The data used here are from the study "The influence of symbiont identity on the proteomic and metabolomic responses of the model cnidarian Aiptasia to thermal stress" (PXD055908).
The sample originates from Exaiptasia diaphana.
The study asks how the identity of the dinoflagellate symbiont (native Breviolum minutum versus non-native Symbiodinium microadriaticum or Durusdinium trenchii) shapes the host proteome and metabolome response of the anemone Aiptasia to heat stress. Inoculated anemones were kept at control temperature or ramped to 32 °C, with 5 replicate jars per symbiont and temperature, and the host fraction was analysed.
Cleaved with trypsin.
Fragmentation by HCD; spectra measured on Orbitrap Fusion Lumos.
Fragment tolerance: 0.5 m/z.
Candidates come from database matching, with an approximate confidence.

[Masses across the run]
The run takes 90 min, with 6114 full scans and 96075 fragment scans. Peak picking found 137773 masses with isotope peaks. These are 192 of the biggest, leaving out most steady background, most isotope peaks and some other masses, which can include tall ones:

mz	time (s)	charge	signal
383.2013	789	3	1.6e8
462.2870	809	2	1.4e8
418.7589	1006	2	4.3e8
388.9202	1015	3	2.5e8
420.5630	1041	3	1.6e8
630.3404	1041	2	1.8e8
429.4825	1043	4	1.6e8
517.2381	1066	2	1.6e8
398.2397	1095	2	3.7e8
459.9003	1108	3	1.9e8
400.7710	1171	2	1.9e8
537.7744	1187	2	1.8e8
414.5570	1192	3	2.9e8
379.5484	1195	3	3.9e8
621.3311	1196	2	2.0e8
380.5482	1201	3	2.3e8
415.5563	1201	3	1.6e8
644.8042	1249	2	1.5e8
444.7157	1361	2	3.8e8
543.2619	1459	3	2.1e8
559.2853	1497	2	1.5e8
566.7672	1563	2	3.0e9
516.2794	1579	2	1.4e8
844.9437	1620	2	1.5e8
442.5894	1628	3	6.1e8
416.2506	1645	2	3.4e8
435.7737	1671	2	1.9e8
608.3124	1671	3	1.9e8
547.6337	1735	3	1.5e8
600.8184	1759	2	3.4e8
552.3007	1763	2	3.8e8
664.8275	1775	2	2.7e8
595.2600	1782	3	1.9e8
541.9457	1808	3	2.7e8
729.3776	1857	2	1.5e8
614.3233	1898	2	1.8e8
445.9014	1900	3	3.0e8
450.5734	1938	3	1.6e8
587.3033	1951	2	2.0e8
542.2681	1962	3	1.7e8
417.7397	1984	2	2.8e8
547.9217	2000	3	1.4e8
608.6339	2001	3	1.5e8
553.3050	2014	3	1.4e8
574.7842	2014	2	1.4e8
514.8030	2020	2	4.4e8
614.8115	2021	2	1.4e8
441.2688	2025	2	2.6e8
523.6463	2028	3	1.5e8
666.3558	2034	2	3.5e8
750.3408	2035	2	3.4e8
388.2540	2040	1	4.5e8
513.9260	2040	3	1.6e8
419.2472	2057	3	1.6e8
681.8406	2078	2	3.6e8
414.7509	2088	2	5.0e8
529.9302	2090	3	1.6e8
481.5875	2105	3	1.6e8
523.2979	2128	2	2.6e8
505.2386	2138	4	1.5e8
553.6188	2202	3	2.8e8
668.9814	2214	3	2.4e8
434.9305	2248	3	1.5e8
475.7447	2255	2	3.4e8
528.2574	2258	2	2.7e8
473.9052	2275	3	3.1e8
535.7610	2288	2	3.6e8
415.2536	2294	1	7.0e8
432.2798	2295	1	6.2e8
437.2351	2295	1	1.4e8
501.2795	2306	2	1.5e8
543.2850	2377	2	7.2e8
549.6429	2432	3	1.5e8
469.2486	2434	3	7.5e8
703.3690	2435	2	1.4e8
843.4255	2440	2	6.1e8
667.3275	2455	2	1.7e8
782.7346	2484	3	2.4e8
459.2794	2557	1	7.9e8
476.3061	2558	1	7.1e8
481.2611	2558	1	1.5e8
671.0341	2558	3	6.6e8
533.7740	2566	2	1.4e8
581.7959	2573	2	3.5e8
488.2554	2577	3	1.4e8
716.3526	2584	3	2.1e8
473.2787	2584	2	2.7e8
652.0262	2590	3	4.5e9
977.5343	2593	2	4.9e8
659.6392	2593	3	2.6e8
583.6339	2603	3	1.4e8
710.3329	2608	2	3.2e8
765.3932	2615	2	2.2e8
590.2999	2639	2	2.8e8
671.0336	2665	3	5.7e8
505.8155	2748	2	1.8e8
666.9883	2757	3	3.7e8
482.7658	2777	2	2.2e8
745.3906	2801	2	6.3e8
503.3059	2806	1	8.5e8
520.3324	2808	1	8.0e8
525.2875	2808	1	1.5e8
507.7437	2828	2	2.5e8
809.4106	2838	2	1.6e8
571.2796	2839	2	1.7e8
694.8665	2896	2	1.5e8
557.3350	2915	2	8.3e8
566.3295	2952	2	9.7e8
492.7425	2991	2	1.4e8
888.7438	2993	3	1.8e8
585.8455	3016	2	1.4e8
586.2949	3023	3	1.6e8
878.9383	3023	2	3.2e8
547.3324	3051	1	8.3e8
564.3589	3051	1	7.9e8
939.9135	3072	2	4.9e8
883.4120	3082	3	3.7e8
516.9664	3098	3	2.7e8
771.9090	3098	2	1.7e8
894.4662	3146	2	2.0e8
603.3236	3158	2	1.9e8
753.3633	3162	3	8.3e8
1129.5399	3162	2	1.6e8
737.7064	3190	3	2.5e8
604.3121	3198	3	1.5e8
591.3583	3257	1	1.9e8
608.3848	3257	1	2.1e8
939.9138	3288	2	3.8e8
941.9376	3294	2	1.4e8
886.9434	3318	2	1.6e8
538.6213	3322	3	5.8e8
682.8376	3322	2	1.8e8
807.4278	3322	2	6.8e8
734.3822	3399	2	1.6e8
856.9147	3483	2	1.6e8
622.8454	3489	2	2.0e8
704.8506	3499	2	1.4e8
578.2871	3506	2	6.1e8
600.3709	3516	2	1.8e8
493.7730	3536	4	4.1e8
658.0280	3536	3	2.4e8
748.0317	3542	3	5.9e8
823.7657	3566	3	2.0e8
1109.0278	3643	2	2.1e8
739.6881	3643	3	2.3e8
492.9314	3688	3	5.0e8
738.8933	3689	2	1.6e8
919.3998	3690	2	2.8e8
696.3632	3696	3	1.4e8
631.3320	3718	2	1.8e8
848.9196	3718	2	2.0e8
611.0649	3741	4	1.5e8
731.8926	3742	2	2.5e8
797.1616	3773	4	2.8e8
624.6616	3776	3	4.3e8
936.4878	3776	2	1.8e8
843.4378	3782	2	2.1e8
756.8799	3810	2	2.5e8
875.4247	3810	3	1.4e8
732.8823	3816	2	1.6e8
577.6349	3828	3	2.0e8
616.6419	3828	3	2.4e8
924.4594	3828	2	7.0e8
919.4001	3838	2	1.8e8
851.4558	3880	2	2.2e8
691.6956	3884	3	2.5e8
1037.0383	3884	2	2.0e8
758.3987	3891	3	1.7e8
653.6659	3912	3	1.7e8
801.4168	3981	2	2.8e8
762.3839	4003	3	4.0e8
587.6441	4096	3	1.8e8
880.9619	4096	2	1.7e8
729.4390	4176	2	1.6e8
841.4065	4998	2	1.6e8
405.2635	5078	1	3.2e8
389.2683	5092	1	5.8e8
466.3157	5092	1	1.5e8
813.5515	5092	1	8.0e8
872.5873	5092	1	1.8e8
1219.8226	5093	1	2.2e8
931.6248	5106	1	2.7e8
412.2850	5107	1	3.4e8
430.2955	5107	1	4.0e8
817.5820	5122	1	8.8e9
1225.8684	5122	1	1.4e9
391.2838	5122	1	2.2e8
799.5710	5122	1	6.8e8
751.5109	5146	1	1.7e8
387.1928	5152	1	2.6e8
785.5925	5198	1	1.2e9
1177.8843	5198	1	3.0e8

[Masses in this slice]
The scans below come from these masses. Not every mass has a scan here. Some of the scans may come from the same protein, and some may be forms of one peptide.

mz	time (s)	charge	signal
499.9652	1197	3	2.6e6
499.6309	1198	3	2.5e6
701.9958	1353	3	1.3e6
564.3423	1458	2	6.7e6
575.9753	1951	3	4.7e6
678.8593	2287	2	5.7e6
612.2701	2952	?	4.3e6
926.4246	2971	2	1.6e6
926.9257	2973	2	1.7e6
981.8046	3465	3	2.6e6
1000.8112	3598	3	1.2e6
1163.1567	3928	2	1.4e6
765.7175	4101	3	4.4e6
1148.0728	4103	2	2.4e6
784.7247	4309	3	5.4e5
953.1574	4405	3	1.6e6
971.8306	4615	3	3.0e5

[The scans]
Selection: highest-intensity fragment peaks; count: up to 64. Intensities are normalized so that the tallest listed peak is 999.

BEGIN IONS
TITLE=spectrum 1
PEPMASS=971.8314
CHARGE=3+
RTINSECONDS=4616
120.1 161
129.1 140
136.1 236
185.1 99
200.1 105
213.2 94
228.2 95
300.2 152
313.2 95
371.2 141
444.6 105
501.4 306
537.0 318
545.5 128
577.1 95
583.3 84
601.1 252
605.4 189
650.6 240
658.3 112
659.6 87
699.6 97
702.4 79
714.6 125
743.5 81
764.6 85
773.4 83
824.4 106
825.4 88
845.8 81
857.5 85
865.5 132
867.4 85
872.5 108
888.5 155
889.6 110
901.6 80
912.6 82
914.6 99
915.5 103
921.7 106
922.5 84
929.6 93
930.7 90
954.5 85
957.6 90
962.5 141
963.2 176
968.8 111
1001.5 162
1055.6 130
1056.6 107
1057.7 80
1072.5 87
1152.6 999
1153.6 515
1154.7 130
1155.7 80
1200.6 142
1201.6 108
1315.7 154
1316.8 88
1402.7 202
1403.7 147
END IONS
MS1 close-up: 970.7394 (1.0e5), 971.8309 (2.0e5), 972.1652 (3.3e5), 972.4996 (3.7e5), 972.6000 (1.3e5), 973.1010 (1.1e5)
Suggested sequence: [Carbamidomethyl]-NKAPDAAYLAQVVISYPSTFDYIGPR
Probability: 65%
Not ruled out: none found
Interpreted peaks: {"120.1": "imm(F)", "136.1": "imm(Y)", "300.2": "b2", "371.2": "b3", "501.4": "b9++", "537.0": "b10++", "583.3": "b5", "601.1": "b11++", "605.4": "y5", "650.6": "b12++", "702.4": "y6-H2O", "857.5": "y15++", "867.4": "y7", "872.5": "b16-H2O++", "888.5": "b8", "889.6": "b8 isotope", "912.6": "y16-H2O++", "921.7": "y16++", "1001.5": "b9", "1055.6": "y9", "1056.6": "y9 isotope", "1072.5": "b10", "1152.6": "y10", "1153.6": "y10 isotope", "1200.6": "b11", "1201.6": "b11 isotope", "1315.7": "y11", "1316.8": "y11 isotope", "1402.7": "y12", "1403.7": "y12 isotope"}

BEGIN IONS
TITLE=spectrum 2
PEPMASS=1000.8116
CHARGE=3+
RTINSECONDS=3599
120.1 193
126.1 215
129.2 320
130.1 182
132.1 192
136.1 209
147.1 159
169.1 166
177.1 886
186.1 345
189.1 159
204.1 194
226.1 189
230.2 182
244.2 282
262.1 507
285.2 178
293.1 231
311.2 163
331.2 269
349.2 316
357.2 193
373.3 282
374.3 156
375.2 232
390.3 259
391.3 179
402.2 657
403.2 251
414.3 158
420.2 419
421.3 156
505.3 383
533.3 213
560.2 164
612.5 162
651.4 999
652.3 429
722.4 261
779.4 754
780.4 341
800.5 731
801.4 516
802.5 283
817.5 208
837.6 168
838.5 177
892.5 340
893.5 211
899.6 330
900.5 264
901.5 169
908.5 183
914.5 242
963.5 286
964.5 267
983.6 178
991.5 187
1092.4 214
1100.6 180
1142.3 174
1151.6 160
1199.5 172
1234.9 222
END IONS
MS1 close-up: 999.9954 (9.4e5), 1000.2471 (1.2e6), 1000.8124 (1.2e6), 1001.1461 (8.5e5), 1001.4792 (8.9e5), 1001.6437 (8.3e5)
Suggested sequence: [Carbamidomethyl]-FGSAIANVGSLNNDKYDDVAIGAPYEDK
Probability: 70%
Not ruled out: none found
Interpreted peaks: {"120.1": "imm(F)", "129.2": "y1-H2O", "136.1": "imm(Y)", "147.1": "y1", "177.1": "a1", "244.2": "b2-H2O or y2-H2O", "262.1": "b2 or y2", "331.2": "b3-H2O", "349.2": "b3", "390.3": "y7++", "402.2": "b4-H2O", "403.2": "b4-H2O isotope", "420.2": "b4", "421.3": "b4 isotope", "505.3": "a5", "533.3": "b5", "651.4": "y5", "652.3": "y5 isotope", "722.4": "y6", "779.4": "y7", "780.4": "y7 isotope", "800.5": "b8-NH3", "817.5": "b8", "892.5": "y8", "893.5": "y8 isotope", "963.5": "y9", "1142.3": "y21++", "1199.5": "y22++", "1234.9": "y23++"}

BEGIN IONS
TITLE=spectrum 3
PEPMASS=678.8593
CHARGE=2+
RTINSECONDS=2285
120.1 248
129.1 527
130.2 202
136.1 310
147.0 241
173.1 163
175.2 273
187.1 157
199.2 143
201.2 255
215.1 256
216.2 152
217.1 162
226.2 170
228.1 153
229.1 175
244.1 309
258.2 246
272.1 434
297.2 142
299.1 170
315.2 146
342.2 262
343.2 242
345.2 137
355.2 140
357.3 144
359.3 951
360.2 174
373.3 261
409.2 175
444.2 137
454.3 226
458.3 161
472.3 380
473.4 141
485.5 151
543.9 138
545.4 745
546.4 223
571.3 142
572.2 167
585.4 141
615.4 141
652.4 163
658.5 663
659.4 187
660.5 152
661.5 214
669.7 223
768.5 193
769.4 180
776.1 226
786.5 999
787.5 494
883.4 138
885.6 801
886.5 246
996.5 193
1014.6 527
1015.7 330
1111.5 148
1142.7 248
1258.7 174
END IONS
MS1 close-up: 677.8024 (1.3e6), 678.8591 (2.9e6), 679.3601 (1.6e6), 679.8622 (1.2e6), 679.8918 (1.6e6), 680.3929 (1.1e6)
Suggested sequence: VDGAEVQISVPSR
Probability: 99%
Not ruled out: none found
Interpreted peaks: {"175.2": "y1", "187.1": "a2", "215.1": "b2", "244.1": "a3", "272.1": "b3", "315.2": "a4", "342.2": "y3-NH3", "343.2": "b4", "359.3": "y3", "360.2": "y3 isotope", "444.2": "a5", "454.3": "b5-H2O", "458.3": "y4", "472.3": "b5", "473.4": "b5 isotope", "545.4": "y5", "546.4": "y5 isotope", "571.3": "b6", "658.5": "y6", "659.4": "y6 isotope", "768.5": "y7-H2O", "786.5": "y7", "787.5": "y7 isotope", "885.6": "y8", "886.5": "y8 isotope", "996.5": "y9-H2O", "1014.6": "y9", "1015.7": "y9 isotope", "1142.7": "y11"}

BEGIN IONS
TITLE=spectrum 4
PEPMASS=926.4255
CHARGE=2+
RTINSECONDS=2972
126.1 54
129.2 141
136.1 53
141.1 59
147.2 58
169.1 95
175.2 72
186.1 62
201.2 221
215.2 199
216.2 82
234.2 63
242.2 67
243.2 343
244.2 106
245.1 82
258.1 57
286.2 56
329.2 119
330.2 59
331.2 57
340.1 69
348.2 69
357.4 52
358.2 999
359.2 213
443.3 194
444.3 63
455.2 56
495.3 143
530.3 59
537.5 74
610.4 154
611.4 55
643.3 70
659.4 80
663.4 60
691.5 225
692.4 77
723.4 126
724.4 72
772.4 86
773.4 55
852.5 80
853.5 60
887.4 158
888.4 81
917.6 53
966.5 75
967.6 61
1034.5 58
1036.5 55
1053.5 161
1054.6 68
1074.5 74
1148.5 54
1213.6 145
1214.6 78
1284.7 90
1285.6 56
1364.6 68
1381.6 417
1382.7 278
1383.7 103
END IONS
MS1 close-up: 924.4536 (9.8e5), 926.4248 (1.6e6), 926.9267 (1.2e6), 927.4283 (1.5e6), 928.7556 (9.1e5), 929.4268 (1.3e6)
Suggested sequence: LEDIPAC[Carbamidomethyl]SNELDFNSK
Probability: 99%
Not ruled out: none found
Interpreted peaks: {"129.2": "y1-H2O", "147.2": "y1", "215.2": "a2", "234.2": "y2", "243.2": "b2", "340.1": "b3-H2O", "348.2": "y3", "358.2": "b3", "359.2": "b3 isotope", "443.3": "a4", "495.3": "y4", "610.4": "y5", "691.5": "y12++", "723.4": "y6", "724.4": "y6 isotope", "852.5": "y7", "917.6": "prec-H2O++", "966.5": "y8", "1036.5": "y9-NH3", "1053.5": "y9", "1054.6": "y9 isotope", "1213.6": "y10", "1214.6": "y10 isotope", "1284.7": "y11", "1285.6": "y11 isotope", "1364.6": "y12-NH3", "1381.6": "y12", "1382.7": "y12 isotope"}

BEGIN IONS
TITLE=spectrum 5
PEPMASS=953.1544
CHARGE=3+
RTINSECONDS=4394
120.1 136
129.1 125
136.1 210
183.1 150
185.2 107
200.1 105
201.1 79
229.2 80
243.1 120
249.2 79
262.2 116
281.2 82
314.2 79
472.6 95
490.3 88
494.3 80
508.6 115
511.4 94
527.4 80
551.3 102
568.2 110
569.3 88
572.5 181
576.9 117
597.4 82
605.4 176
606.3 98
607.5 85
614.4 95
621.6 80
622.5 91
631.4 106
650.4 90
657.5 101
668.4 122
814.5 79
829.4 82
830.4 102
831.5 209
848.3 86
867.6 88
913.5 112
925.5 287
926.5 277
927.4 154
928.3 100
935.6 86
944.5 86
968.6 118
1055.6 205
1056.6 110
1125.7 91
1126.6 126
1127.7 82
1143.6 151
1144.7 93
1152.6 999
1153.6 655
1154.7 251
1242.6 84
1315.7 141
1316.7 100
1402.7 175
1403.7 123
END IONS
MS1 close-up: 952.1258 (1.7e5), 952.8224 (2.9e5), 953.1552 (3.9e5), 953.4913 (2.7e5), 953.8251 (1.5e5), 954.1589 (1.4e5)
Suggested sequence: NKAPDAAYLAQVVISYPSTFDYIGPR picked at isotope +1
Probability: 99%
Not ruled out: none found
Interpreted peaks: {"120.1": "imm(F)", "136.1": "imm(Y)", "243.1": "b2", "314.2": "b3", "572.5": "b11++", "576.9": "y10++", "597.4": "b6", "605.4": "y5", "650.4": "b7-H2O", "668.4": "b7", "814.5": "b8-NH3", "831.5": "b8", "867.6": "y7", "944.5": "b9", "968.6": "y8", "1055.6": "y9", "1056.6": "y9 isotope", "1125.7": "b11-H2O", "1126.6": "b21++ or b11-NH3", "1143.6": "b11", "1144.7": "b11 isotope", "1152.6": "y10", "1153.6": "y10 isotope", "1242.6": "b12", "1315.7": "y11", "1316.7": "y11 isotope", "1402.7": "y12", "1403.7": "y12 isotope"}

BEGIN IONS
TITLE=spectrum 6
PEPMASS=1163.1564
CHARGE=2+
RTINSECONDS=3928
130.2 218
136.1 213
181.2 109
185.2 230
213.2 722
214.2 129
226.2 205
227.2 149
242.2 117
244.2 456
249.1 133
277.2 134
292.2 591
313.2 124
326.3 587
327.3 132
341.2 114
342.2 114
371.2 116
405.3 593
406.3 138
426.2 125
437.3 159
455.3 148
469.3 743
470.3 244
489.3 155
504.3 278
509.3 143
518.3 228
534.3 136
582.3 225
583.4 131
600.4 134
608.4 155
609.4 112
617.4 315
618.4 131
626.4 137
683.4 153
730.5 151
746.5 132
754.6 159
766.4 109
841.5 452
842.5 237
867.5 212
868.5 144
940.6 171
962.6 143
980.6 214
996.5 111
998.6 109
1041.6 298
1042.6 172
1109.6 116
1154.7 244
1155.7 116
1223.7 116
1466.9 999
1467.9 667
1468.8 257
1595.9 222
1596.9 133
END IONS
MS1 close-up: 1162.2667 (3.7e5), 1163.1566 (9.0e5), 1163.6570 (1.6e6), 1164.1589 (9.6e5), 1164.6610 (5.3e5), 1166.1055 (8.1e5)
Suggested sequence: VLIYQIEPSQLTVSATLPQPK
Probability: 99%
Not ruled out: none found
Interpreted peaks: {"130.2": "y1-NH3", "136.1": "imm(Y)", "185.2": "a2", "213.2": "b2", "226.2": "y2-H2O", "244.2": "y2", "326.3": "b3", "469.3": "y4", "470.3": "y4 isotope", "489.3": "b4", "582.3": "y5", "600.4": "b5-NH3", "617.4": "b5", "618.4": "b5 isotope", "683.4": "y6", "730.5": "b6", "754.6": "y7", "841.5": "y8", "940.6": "y9", "1041.6": "y10", "1042.6": "y10 isotope", "1154.7": "y11", "1155.7": "y11 isotope", "1466.9": "y14", "1467.9": "y14 isotope", "1595.9": "y15", "1596.9": "y15 isotope"}

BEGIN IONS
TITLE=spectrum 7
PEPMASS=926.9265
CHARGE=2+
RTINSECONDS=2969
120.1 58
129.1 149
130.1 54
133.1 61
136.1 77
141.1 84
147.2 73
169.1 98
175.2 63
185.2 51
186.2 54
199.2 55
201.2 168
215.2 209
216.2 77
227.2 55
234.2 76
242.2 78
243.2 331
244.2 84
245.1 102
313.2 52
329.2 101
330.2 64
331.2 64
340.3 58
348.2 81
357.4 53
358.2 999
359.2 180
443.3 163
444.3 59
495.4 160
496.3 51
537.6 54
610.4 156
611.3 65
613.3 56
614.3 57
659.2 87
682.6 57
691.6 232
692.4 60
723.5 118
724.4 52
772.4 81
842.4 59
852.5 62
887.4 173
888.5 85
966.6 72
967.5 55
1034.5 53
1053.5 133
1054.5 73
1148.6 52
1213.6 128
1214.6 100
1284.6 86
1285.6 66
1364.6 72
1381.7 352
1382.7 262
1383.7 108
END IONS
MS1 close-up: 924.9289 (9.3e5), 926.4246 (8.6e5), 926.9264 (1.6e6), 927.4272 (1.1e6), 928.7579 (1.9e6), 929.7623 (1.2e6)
Suggested sequence: LEDIPAC[Carbamidomethyl]SNELDFNSK picked at isotope +1
Probability: 99%
Not ruled out: none found
Interpreted peaks: {"120.1": "imm(F)", "129.1": "y1-H2O", "147.2": "y1", "215.2": "a2", "234.2": "y2", "243.2": "b2", "331.2": "y3-NH3", "340.3": "b3-H2O", "348.2": "y3", "358.2": "b3", "359.2": "b3 isotope", "443.3": "a4", "495.4": "y4", "496.3": "y4 isotope", "610.4": "y5", "691.6": "y12++", "723.5": "y6", "724.4": "y6 isotope", "852.5": "y7", "966.6": "y8", "967.5": "y8 isotope", "1053.5": "y9", "1054.5": "y9 isotope", "1213.6": "y10", "1214.6": "y10 isotope", "1284.6": "y11", "1285.6": "y11 isotope", "1364.6": "y12-NH3", "1381.7": "y12", "1382.7": "y12 isotope"}

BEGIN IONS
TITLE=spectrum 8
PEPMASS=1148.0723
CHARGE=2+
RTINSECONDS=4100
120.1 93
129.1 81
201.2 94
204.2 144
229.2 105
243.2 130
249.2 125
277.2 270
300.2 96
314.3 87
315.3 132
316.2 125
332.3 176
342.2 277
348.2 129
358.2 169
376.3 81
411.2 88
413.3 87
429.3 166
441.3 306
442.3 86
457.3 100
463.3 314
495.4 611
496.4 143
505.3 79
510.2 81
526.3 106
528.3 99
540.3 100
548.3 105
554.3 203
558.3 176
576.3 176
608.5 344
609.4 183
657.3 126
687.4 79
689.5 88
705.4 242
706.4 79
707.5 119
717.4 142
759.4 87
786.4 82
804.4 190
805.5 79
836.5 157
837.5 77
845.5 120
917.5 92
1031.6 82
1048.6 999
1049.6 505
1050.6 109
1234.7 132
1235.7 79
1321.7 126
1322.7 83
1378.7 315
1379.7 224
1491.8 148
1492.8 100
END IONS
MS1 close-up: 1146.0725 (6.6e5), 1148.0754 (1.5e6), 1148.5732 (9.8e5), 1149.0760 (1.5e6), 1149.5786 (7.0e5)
Suggested sequence: FEADLEVLGSSVPDEVIYQGK
Probability: 99%
Not ruled out: none found
Interpreted peaks: {"129.1": "y1-H2O", "204.2": "y2", "249.2": "a2", "277.2": "b2", "314.3": "y3-H2O", "315.3": "y3-NH3", "332.3": "y3", "348.2": "b3", "463.3": "b4", "495.4": "y4", "496.4": "y4 isotope", "548.3": "a5", "558.3": "b5-H2O", "576.3": "b5", "608.5": "y5", "609.4": "y5 isotope", "687.4": "b6-H2O", "689.5": "y6-H2O", "705.4": "b6", "706.4": "b6 isotope", "707.5": "y6", "786.4": "b7-H2O", "804.4": "b7", "805.5": "b7 isotope", "836.5": "y7", "837.5": "y7 isotope", "917.5": "b8", "1031.6": "y9-NH3", "1048.6": "y9", "1049.6": "y9 isotope", "1234.7": "y11", "1235.7": "y11 isotope", "1321.7": "y12", "1322.7": "y12 isotope", "1378.7": "y13", "1379.7": "y13 isotope", "1491.8": "y14", "1492.8": "y14 isotope"}

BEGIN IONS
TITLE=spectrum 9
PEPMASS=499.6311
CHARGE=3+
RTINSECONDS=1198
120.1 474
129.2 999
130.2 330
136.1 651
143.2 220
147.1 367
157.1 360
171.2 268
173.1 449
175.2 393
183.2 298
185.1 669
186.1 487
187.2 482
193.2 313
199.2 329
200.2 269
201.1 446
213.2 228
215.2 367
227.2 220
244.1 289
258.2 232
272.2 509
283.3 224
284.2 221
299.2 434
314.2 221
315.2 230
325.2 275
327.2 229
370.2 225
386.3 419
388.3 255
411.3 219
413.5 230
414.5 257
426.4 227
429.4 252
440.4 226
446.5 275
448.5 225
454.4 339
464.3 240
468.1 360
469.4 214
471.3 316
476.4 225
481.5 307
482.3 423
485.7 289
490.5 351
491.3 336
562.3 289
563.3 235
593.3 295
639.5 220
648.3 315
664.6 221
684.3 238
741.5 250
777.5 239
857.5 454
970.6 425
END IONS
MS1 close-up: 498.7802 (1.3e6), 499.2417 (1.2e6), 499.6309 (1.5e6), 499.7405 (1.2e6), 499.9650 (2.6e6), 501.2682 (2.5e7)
Suggested sequence: IAQTIIVQNKGPSK
Probability: 99%
Not ruled out: none found
Interpreted peaks: {"129.2": "y1-H2O", "147.1": "y1", "157.1": "a2", "185.1": "b2", "314.2": "y3-NH3", "370.2": "b7++ or y4-H2O", "388.3": "y4", "414.5": "b4", "429.4": "y8++", "482.3": "b9-H2O++", "485.7": "y9++", "593.3": "y11++", "857.5": "y8", "970.6": "y9"}

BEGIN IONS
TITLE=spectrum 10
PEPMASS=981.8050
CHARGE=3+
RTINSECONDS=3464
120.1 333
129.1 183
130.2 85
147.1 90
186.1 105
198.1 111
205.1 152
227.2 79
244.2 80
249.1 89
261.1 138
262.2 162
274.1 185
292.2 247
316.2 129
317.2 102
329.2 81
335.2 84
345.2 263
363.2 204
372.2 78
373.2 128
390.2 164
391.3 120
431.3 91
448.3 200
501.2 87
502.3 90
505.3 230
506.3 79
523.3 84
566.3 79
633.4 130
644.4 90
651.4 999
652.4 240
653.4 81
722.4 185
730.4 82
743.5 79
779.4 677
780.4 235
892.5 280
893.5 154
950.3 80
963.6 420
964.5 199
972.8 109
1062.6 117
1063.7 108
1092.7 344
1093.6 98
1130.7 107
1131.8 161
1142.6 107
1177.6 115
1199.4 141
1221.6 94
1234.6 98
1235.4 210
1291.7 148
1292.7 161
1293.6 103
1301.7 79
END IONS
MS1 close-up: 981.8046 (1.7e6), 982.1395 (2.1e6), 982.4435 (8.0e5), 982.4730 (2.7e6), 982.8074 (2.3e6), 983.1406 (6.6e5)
Suggested sequence: FGSAIANVGSLNNDKYDDVAIGAPYEDK
Probability: 99%
Not ruled out: none found
Interpreted peaks: {"120.1": "imm(F)", "129.1": "y1-H2O", "147.1": "y1", "205.1": "b2", "244.2": "y2-H2O", "262.2": "y2", "274.1": "b3-H2O", "292.2": "b3", "335.2": "a4", "345.2": "b4-H2O", "363.2": "b4", "373.2": "y3-H2O", "390.2": "y7++", "448.3": "a5", "633.4": "y5-H2O or a7", "644.4": "b7-NH3", "651.4": "y5", "652.4": "y5 isotope", "722.4": "y6", "743.5": "b8-NH3", "779.4": "y7", "780.4": "y7 isotope", "892.5": "y8", "893.5": "y8 isotope", "963.6": "y9", "964.5": "y9 isotope", "1062.6": "y10", "1092.7": "y20++", "1131.8": "b12", "1177.6": "y11", "1199.4": "y22++", "1234.6": "y23++", "1292.7": "y12", "1293.6": "y12 isotope"}

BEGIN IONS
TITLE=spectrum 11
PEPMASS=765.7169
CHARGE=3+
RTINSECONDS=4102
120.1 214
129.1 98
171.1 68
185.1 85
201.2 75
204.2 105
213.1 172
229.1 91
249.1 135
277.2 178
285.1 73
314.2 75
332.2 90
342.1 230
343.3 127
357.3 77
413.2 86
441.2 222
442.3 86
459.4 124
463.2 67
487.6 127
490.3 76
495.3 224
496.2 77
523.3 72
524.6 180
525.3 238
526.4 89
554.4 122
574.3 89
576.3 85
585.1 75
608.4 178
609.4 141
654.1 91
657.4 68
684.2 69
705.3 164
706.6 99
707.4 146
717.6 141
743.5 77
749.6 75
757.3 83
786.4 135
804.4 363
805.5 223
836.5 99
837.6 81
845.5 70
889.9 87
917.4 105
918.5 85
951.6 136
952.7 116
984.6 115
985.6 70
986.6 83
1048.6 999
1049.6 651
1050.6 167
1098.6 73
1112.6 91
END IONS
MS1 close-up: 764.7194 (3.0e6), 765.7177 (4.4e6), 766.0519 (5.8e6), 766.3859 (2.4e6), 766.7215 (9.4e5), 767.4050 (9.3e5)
The same neutral mass as scan 8, in a different charge state and at about the same time. The peaks in common include scan 8's b7, y2, y3, y4, y5, y6, y7 and y9.
Suggested sequence: FEADLEVLGSSVPDEVIYQGK
Probability: 99%
Not ruled out: none found
Interpreted peaks: {"120.1": "imm(F)", "129.1": "y1-H2O", "204.2": "y2", "249.1": "a2", "277.2": "b2", "314.2": "y3-H2O", "332.2": "y3", "463.2": "b4", "495.3": "y4", "496.2": "y4 isotope", "574.3": "y10++", "576.3": "b5", "608.4": "y5", "705.3": "b6", "707.4": "y6", "804.4": "b7", "805.5": "b7 isotope", "836.5": "y7", "917.4": "b8 or y17++", "951.6": "y8", "1048.6": "y9", "1049.6": "y9 isotope"}

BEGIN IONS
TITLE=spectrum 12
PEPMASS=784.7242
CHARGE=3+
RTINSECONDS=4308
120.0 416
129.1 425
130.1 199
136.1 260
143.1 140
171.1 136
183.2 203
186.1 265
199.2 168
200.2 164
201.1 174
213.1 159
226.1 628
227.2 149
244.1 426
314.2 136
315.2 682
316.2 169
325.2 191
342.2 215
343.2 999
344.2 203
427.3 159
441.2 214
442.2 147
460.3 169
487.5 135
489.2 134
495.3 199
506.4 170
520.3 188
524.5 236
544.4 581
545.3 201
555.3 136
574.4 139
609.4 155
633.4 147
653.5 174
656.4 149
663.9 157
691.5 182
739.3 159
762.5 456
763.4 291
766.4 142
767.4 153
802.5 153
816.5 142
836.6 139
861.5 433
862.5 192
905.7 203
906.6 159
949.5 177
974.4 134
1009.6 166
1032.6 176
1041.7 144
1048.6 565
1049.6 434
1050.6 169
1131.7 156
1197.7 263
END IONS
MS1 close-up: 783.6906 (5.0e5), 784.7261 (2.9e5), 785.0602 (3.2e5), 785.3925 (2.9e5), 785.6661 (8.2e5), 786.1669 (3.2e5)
Against scan 8, the neutral mass is about 57.02 Da heavier. The peaks in common include scan 8's y4, y7 and y9. Moved by the same mass: scan 8's b4 to 520.3, b5 to 633.4, b6 to 762.5, b7 to 861.5.
Suggested sequence: [Carbamidomethyl]-FEADLEVLGSSVPDEVIYQGK
Probability: 70%
Not ruled out: none found
Interpreted peaks: {"120.0": "imm(F)", "129.1": "y1-H2O", "136.1": "imm(Y)", "186.1": "y2-H2O", "314.2": "y3-H2O", "315.2": "y3-NH3", "495.3": "y4", "520.3": "b4", "574.4": "y10++", "633.4": "b5", "762.5": "b6", "763.4": "b6 isotope", "836.6": "y7", "861.5": "b7", "862.5": "b7 isotope", "974.4": "b8 or y18++", "1048.6": "y9", "1049.6": "y9 isotope"}

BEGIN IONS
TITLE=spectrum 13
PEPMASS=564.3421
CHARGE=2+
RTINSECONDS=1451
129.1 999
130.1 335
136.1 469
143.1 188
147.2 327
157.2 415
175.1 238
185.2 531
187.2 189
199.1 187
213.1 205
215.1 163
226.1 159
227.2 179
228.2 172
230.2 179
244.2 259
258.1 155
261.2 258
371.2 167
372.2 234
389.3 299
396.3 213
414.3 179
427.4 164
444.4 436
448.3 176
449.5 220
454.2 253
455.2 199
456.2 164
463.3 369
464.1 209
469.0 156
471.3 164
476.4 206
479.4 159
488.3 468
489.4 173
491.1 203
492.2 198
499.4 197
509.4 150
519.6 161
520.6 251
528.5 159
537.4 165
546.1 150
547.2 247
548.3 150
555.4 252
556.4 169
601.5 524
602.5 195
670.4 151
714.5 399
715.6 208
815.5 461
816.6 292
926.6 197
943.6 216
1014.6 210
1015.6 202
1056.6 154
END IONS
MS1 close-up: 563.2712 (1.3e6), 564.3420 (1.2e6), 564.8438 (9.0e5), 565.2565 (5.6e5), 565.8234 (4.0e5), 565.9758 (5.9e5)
Compared with scan 9, this peptide measures about 369.20 Da lighter. Shared peaks include that scan's b2, b4 and y1. Moved by the same mass: that scan's y8 to 488.3 (y4 here), y9 to 601.5 (y5 here).
Suggested sequence: IAQTIIVQNK
Probability: 99%
Not ruled out: none found
Interpreted peaks: {"129.1": "y1-H2O", "147.2": "y1", "157.2": "a2", "185.2": "b2", "244.2": "y2-NH3", "261.2": "y2", "371.2": "y3-H2O", "389.3": "y3", "396.3": "b4-H2O", "414.3": "b4", "471.3": "y4-NH3", "488.3": "y4", "489.4": "y4 isotope", "509.4": "b5-H2O", "555.4": "prec-H2O++", "601.5": "y5", "602.5": "y5 isotope", "714.5": "y6", "715.6": "y6 isotope", "815.5": "y7", "816.6": "y7 isotope", "926.6": "y8-NH3", "943.6": "y8", "1014.6": "y9"}

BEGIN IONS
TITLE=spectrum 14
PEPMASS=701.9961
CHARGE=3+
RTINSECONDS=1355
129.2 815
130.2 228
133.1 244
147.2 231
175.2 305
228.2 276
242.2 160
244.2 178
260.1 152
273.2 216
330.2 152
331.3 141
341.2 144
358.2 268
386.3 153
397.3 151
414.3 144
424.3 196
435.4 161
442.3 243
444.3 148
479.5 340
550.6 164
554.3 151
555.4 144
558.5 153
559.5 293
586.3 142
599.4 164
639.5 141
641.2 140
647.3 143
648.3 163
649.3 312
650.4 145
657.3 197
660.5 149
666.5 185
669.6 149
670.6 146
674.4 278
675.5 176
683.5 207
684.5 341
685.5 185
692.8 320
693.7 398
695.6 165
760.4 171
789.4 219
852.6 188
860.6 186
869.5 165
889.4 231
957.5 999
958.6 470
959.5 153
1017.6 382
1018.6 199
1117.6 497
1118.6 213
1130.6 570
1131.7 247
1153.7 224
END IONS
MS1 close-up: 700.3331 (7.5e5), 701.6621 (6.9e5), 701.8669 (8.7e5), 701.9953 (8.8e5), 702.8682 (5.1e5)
Suggested sequence: VGNC[Carbamidomethyl]NGLATVC[Carbamidomethyl]PADNQEKR picked at isotope +1
Probability: 85%
Not ruled out: none found
Interpreted peaks: {"129.2": "a2", "175.2": "y1", "435.4": "b9-H2O++", "444.3": "b9++", "479.5": "y8++", "559.5": "y9++", "657.3": "y5-NH3", "674.4": "y5", "789.4": "y6", "869.5": "b9-H2O", "957.5": "y8", "958.6": "y8 isotope", "1117.6": "y9", "1118.6": "y9 isotope"}

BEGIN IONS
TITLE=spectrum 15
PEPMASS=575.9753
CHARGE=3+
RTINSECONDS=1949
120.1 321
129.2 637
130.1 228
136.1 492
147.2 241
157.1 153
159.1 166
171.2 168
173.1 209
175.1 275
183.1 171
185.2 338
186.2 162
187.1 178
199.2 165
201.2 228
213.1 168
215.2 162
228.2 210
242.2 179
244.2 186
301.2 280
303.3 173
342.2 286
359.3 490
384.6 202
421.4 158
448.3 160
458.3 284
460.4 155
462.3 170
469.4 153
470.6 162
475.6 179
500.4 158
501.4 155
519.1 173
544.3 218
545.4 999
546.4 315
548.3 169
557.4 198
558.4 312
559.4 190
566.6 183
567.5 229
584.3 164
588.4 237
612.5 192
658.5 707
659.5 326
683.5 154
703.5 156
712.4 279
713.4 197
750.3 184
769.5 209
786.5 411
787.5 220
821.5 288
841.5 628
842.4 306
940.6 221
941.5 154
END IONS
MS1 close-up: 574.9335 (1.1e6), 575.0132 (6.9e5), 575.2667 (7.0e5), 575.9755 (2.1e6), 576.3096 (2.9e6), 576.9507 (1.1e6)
Against scan 3, this peptide measures about 369.20 Da heavier. Recurring here: scan 3's y1, y3, y4, y5, y6 and y7. Shifted by that mass: that scan's b2 to 584.3 (b6 here), b4 to 712.4 (b8 here), b5 to 841.5 (b9 here), b6 to 940.6 (b10 here).
Suggested sequence: GPSKVDGAEVQISVPSR
Probability: 99%
Not ruled out: none found
Interpreted peaks: {"157.1": "y1-H2O", "175.1": "y1", "242.2": "b3", "244.2": "y2-H2O", "359.3": "y3", "421.4": "b9++", "458.3": "y4", "469.4": "b5", "545.4": "y5", "546.4": "y5 isotope", "584.3": "b6", "658.5": "y6", "659.5": "y6 isotope", "712.4": "b8", "769.5": "y7-NH3", "786.5": "y7", "787.5": "y7 isotope", "841.5": "b9", "842.4": "b9 isotope", "940.6": "b10", "941.5": "b10 isotope"}

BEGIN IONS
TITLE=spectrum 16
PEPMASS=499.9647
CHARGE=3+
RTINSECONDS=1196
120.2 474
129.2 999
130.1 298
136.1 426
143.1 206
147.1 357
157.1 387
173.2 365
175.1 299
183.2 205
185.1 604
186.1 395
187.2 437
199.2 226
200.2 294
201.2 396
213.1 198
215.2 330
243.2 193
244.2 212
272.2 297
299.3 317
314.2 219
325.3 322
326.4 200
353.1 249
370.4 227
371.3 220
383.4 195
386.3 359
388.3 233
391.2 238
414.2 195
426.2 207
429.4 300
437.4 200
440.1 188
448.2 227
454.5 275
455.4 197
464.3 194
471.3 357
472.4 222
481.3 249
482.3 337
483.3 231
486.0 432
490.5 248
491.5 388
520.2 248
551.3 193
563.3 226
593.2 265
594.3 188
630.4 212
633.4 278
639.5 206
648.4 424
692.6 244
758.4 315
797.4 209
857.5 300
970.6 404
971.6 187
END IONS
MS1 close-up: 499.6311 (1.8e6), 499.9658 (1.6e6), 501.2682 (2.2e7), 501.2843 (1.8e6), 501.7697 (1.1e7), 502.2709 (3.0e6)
Suggested sequence: IAQTIIVQNKGPSK picked at isotope +1
Probability: 99%
Not ruled out: none found
Interpreted peaks: {"129.2": "y1-H2O", "147.1": "y1", "157.1": "a2", "185.1": "b2", "314.2": "y3-NH3", "370.4": "b7++", "388.3": "y4", "414.2": "b4", "429.4": "y8++", "482.3": "b9-H2O++", "486.0": "y9++", "491.5": "b9++", "593.2": "y11++", "630.4": "y6", "692.6": "y13++", "758.4": "y7", "857.5": "y8", "970.6": "y9", "971.6": "y9 isotope"}

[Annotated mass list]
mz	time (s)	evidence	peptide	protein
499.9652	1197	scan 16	IAQTIIVQNKGPSK picked at isotope +1	Integrin alpha-2 domain-containing protein (A0A913XS43)
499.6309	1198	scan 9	IAQTIIVQNKGPSK	Integrin alpha-2 domain-containing protein (A0A913XS43)
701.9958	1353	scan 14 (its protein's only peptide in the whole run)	VGNC[Carbamidomethyl]NGLATVC[Carbamidomethyl]PADNQEKR picked at isotope +1	F5/8 type C domain-containing protein (A0A913YDZ8) (rests on one peptide)
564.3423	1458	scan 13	IAQTIIVQNK	Integrin alpha-2 domain-containing protein (A0A913XS43)
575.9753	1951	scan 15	GPSKVDGAEVQISVPSR	Integrin alpha-2 domain-containing protein (A0A913XS43)
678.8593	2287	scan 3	VDGAEVQISVPSR	Integrin alpha-2 domain-containing protein (A0A913XS43)
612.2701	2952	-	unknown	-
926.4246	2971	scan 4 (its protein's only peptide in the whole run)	LEDIPAC[Carbamidomethyl]SNELDFNSK	F5/8 type C domain-containing protein (A0A913YDZ8) (rests on one peptide)
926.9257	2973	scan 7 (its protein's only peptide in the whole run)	LEDIPAC[Carbamidomethyl]SNELDFNSK picked at isotope +1	F5/8 type C domain-containing protein (A0A913YDZ8) (rests on one peptide)
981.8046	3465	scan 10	FGSAIANVGSLNNDKYDDVAIGAPYEDK	Integrin alpha-2 domain-containing protein (A0A913XS43)
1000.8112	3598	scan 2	[Carbamidomethyl]-FGSAIANVGSLNNDKYDDVAIGAPYEDK (uncertain)	Integrin alpha-2 domain-containing protein (A0A913XS43), if the peptide is right
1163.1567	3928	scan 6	VLIYQIEPSQLTVSATLPQPK	Integrin alpha-2 domain-containing protein (A0A913XS43)
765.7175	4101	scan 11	FEADLEVLGSSVPDEVIYQGK	Integrin alpha-2 domain-containing protein (A0A913XS43)
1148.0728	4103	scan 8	FEADLEVLGSSVPDEVIYQGK	Integrin alpha-2 domain-containing protein (A0A913XS43)
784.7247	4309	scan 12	[Carbamidomethyl]-FEADLEVLGSSVPDEVIYQGK (uncertain)	Integrin alpha-2 domain-containing protein (A0A913XS43), if the peptide is right
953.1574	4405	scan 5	NKAPDAAYLAQVVISYPSTFDYIGPR picked at isotope +1	Integrin alpha-2 domain-containing protein (A0A913XS43)
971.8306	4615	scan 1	[Carbamidomethyl]-NKAPDAAYLAQVVISYPSTFDYIGPR (uncertain)	Integrin alpha-2 domain-containing protein (A0A913XS43), if the peptide is right

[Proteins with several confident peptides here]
- Scans 3, 5, 6, 8, 9, 10, 11, 13, 15 and 16: 8 peptides of Integrin alpha-2 domain-containing protein (A0A913XS43). These scans cover residues 17-37, 107-134, 405-430, 506-526 and 543-569 of its 773 residues. Scans 1, 2 and 12 may belong here too.
- Scans 4, 7 and 14: 2 peptides of F5/8 type C domain-containing protein (A0A913YDZ8). These scans cover residues 456-474 and 792-807 of its 926 residues.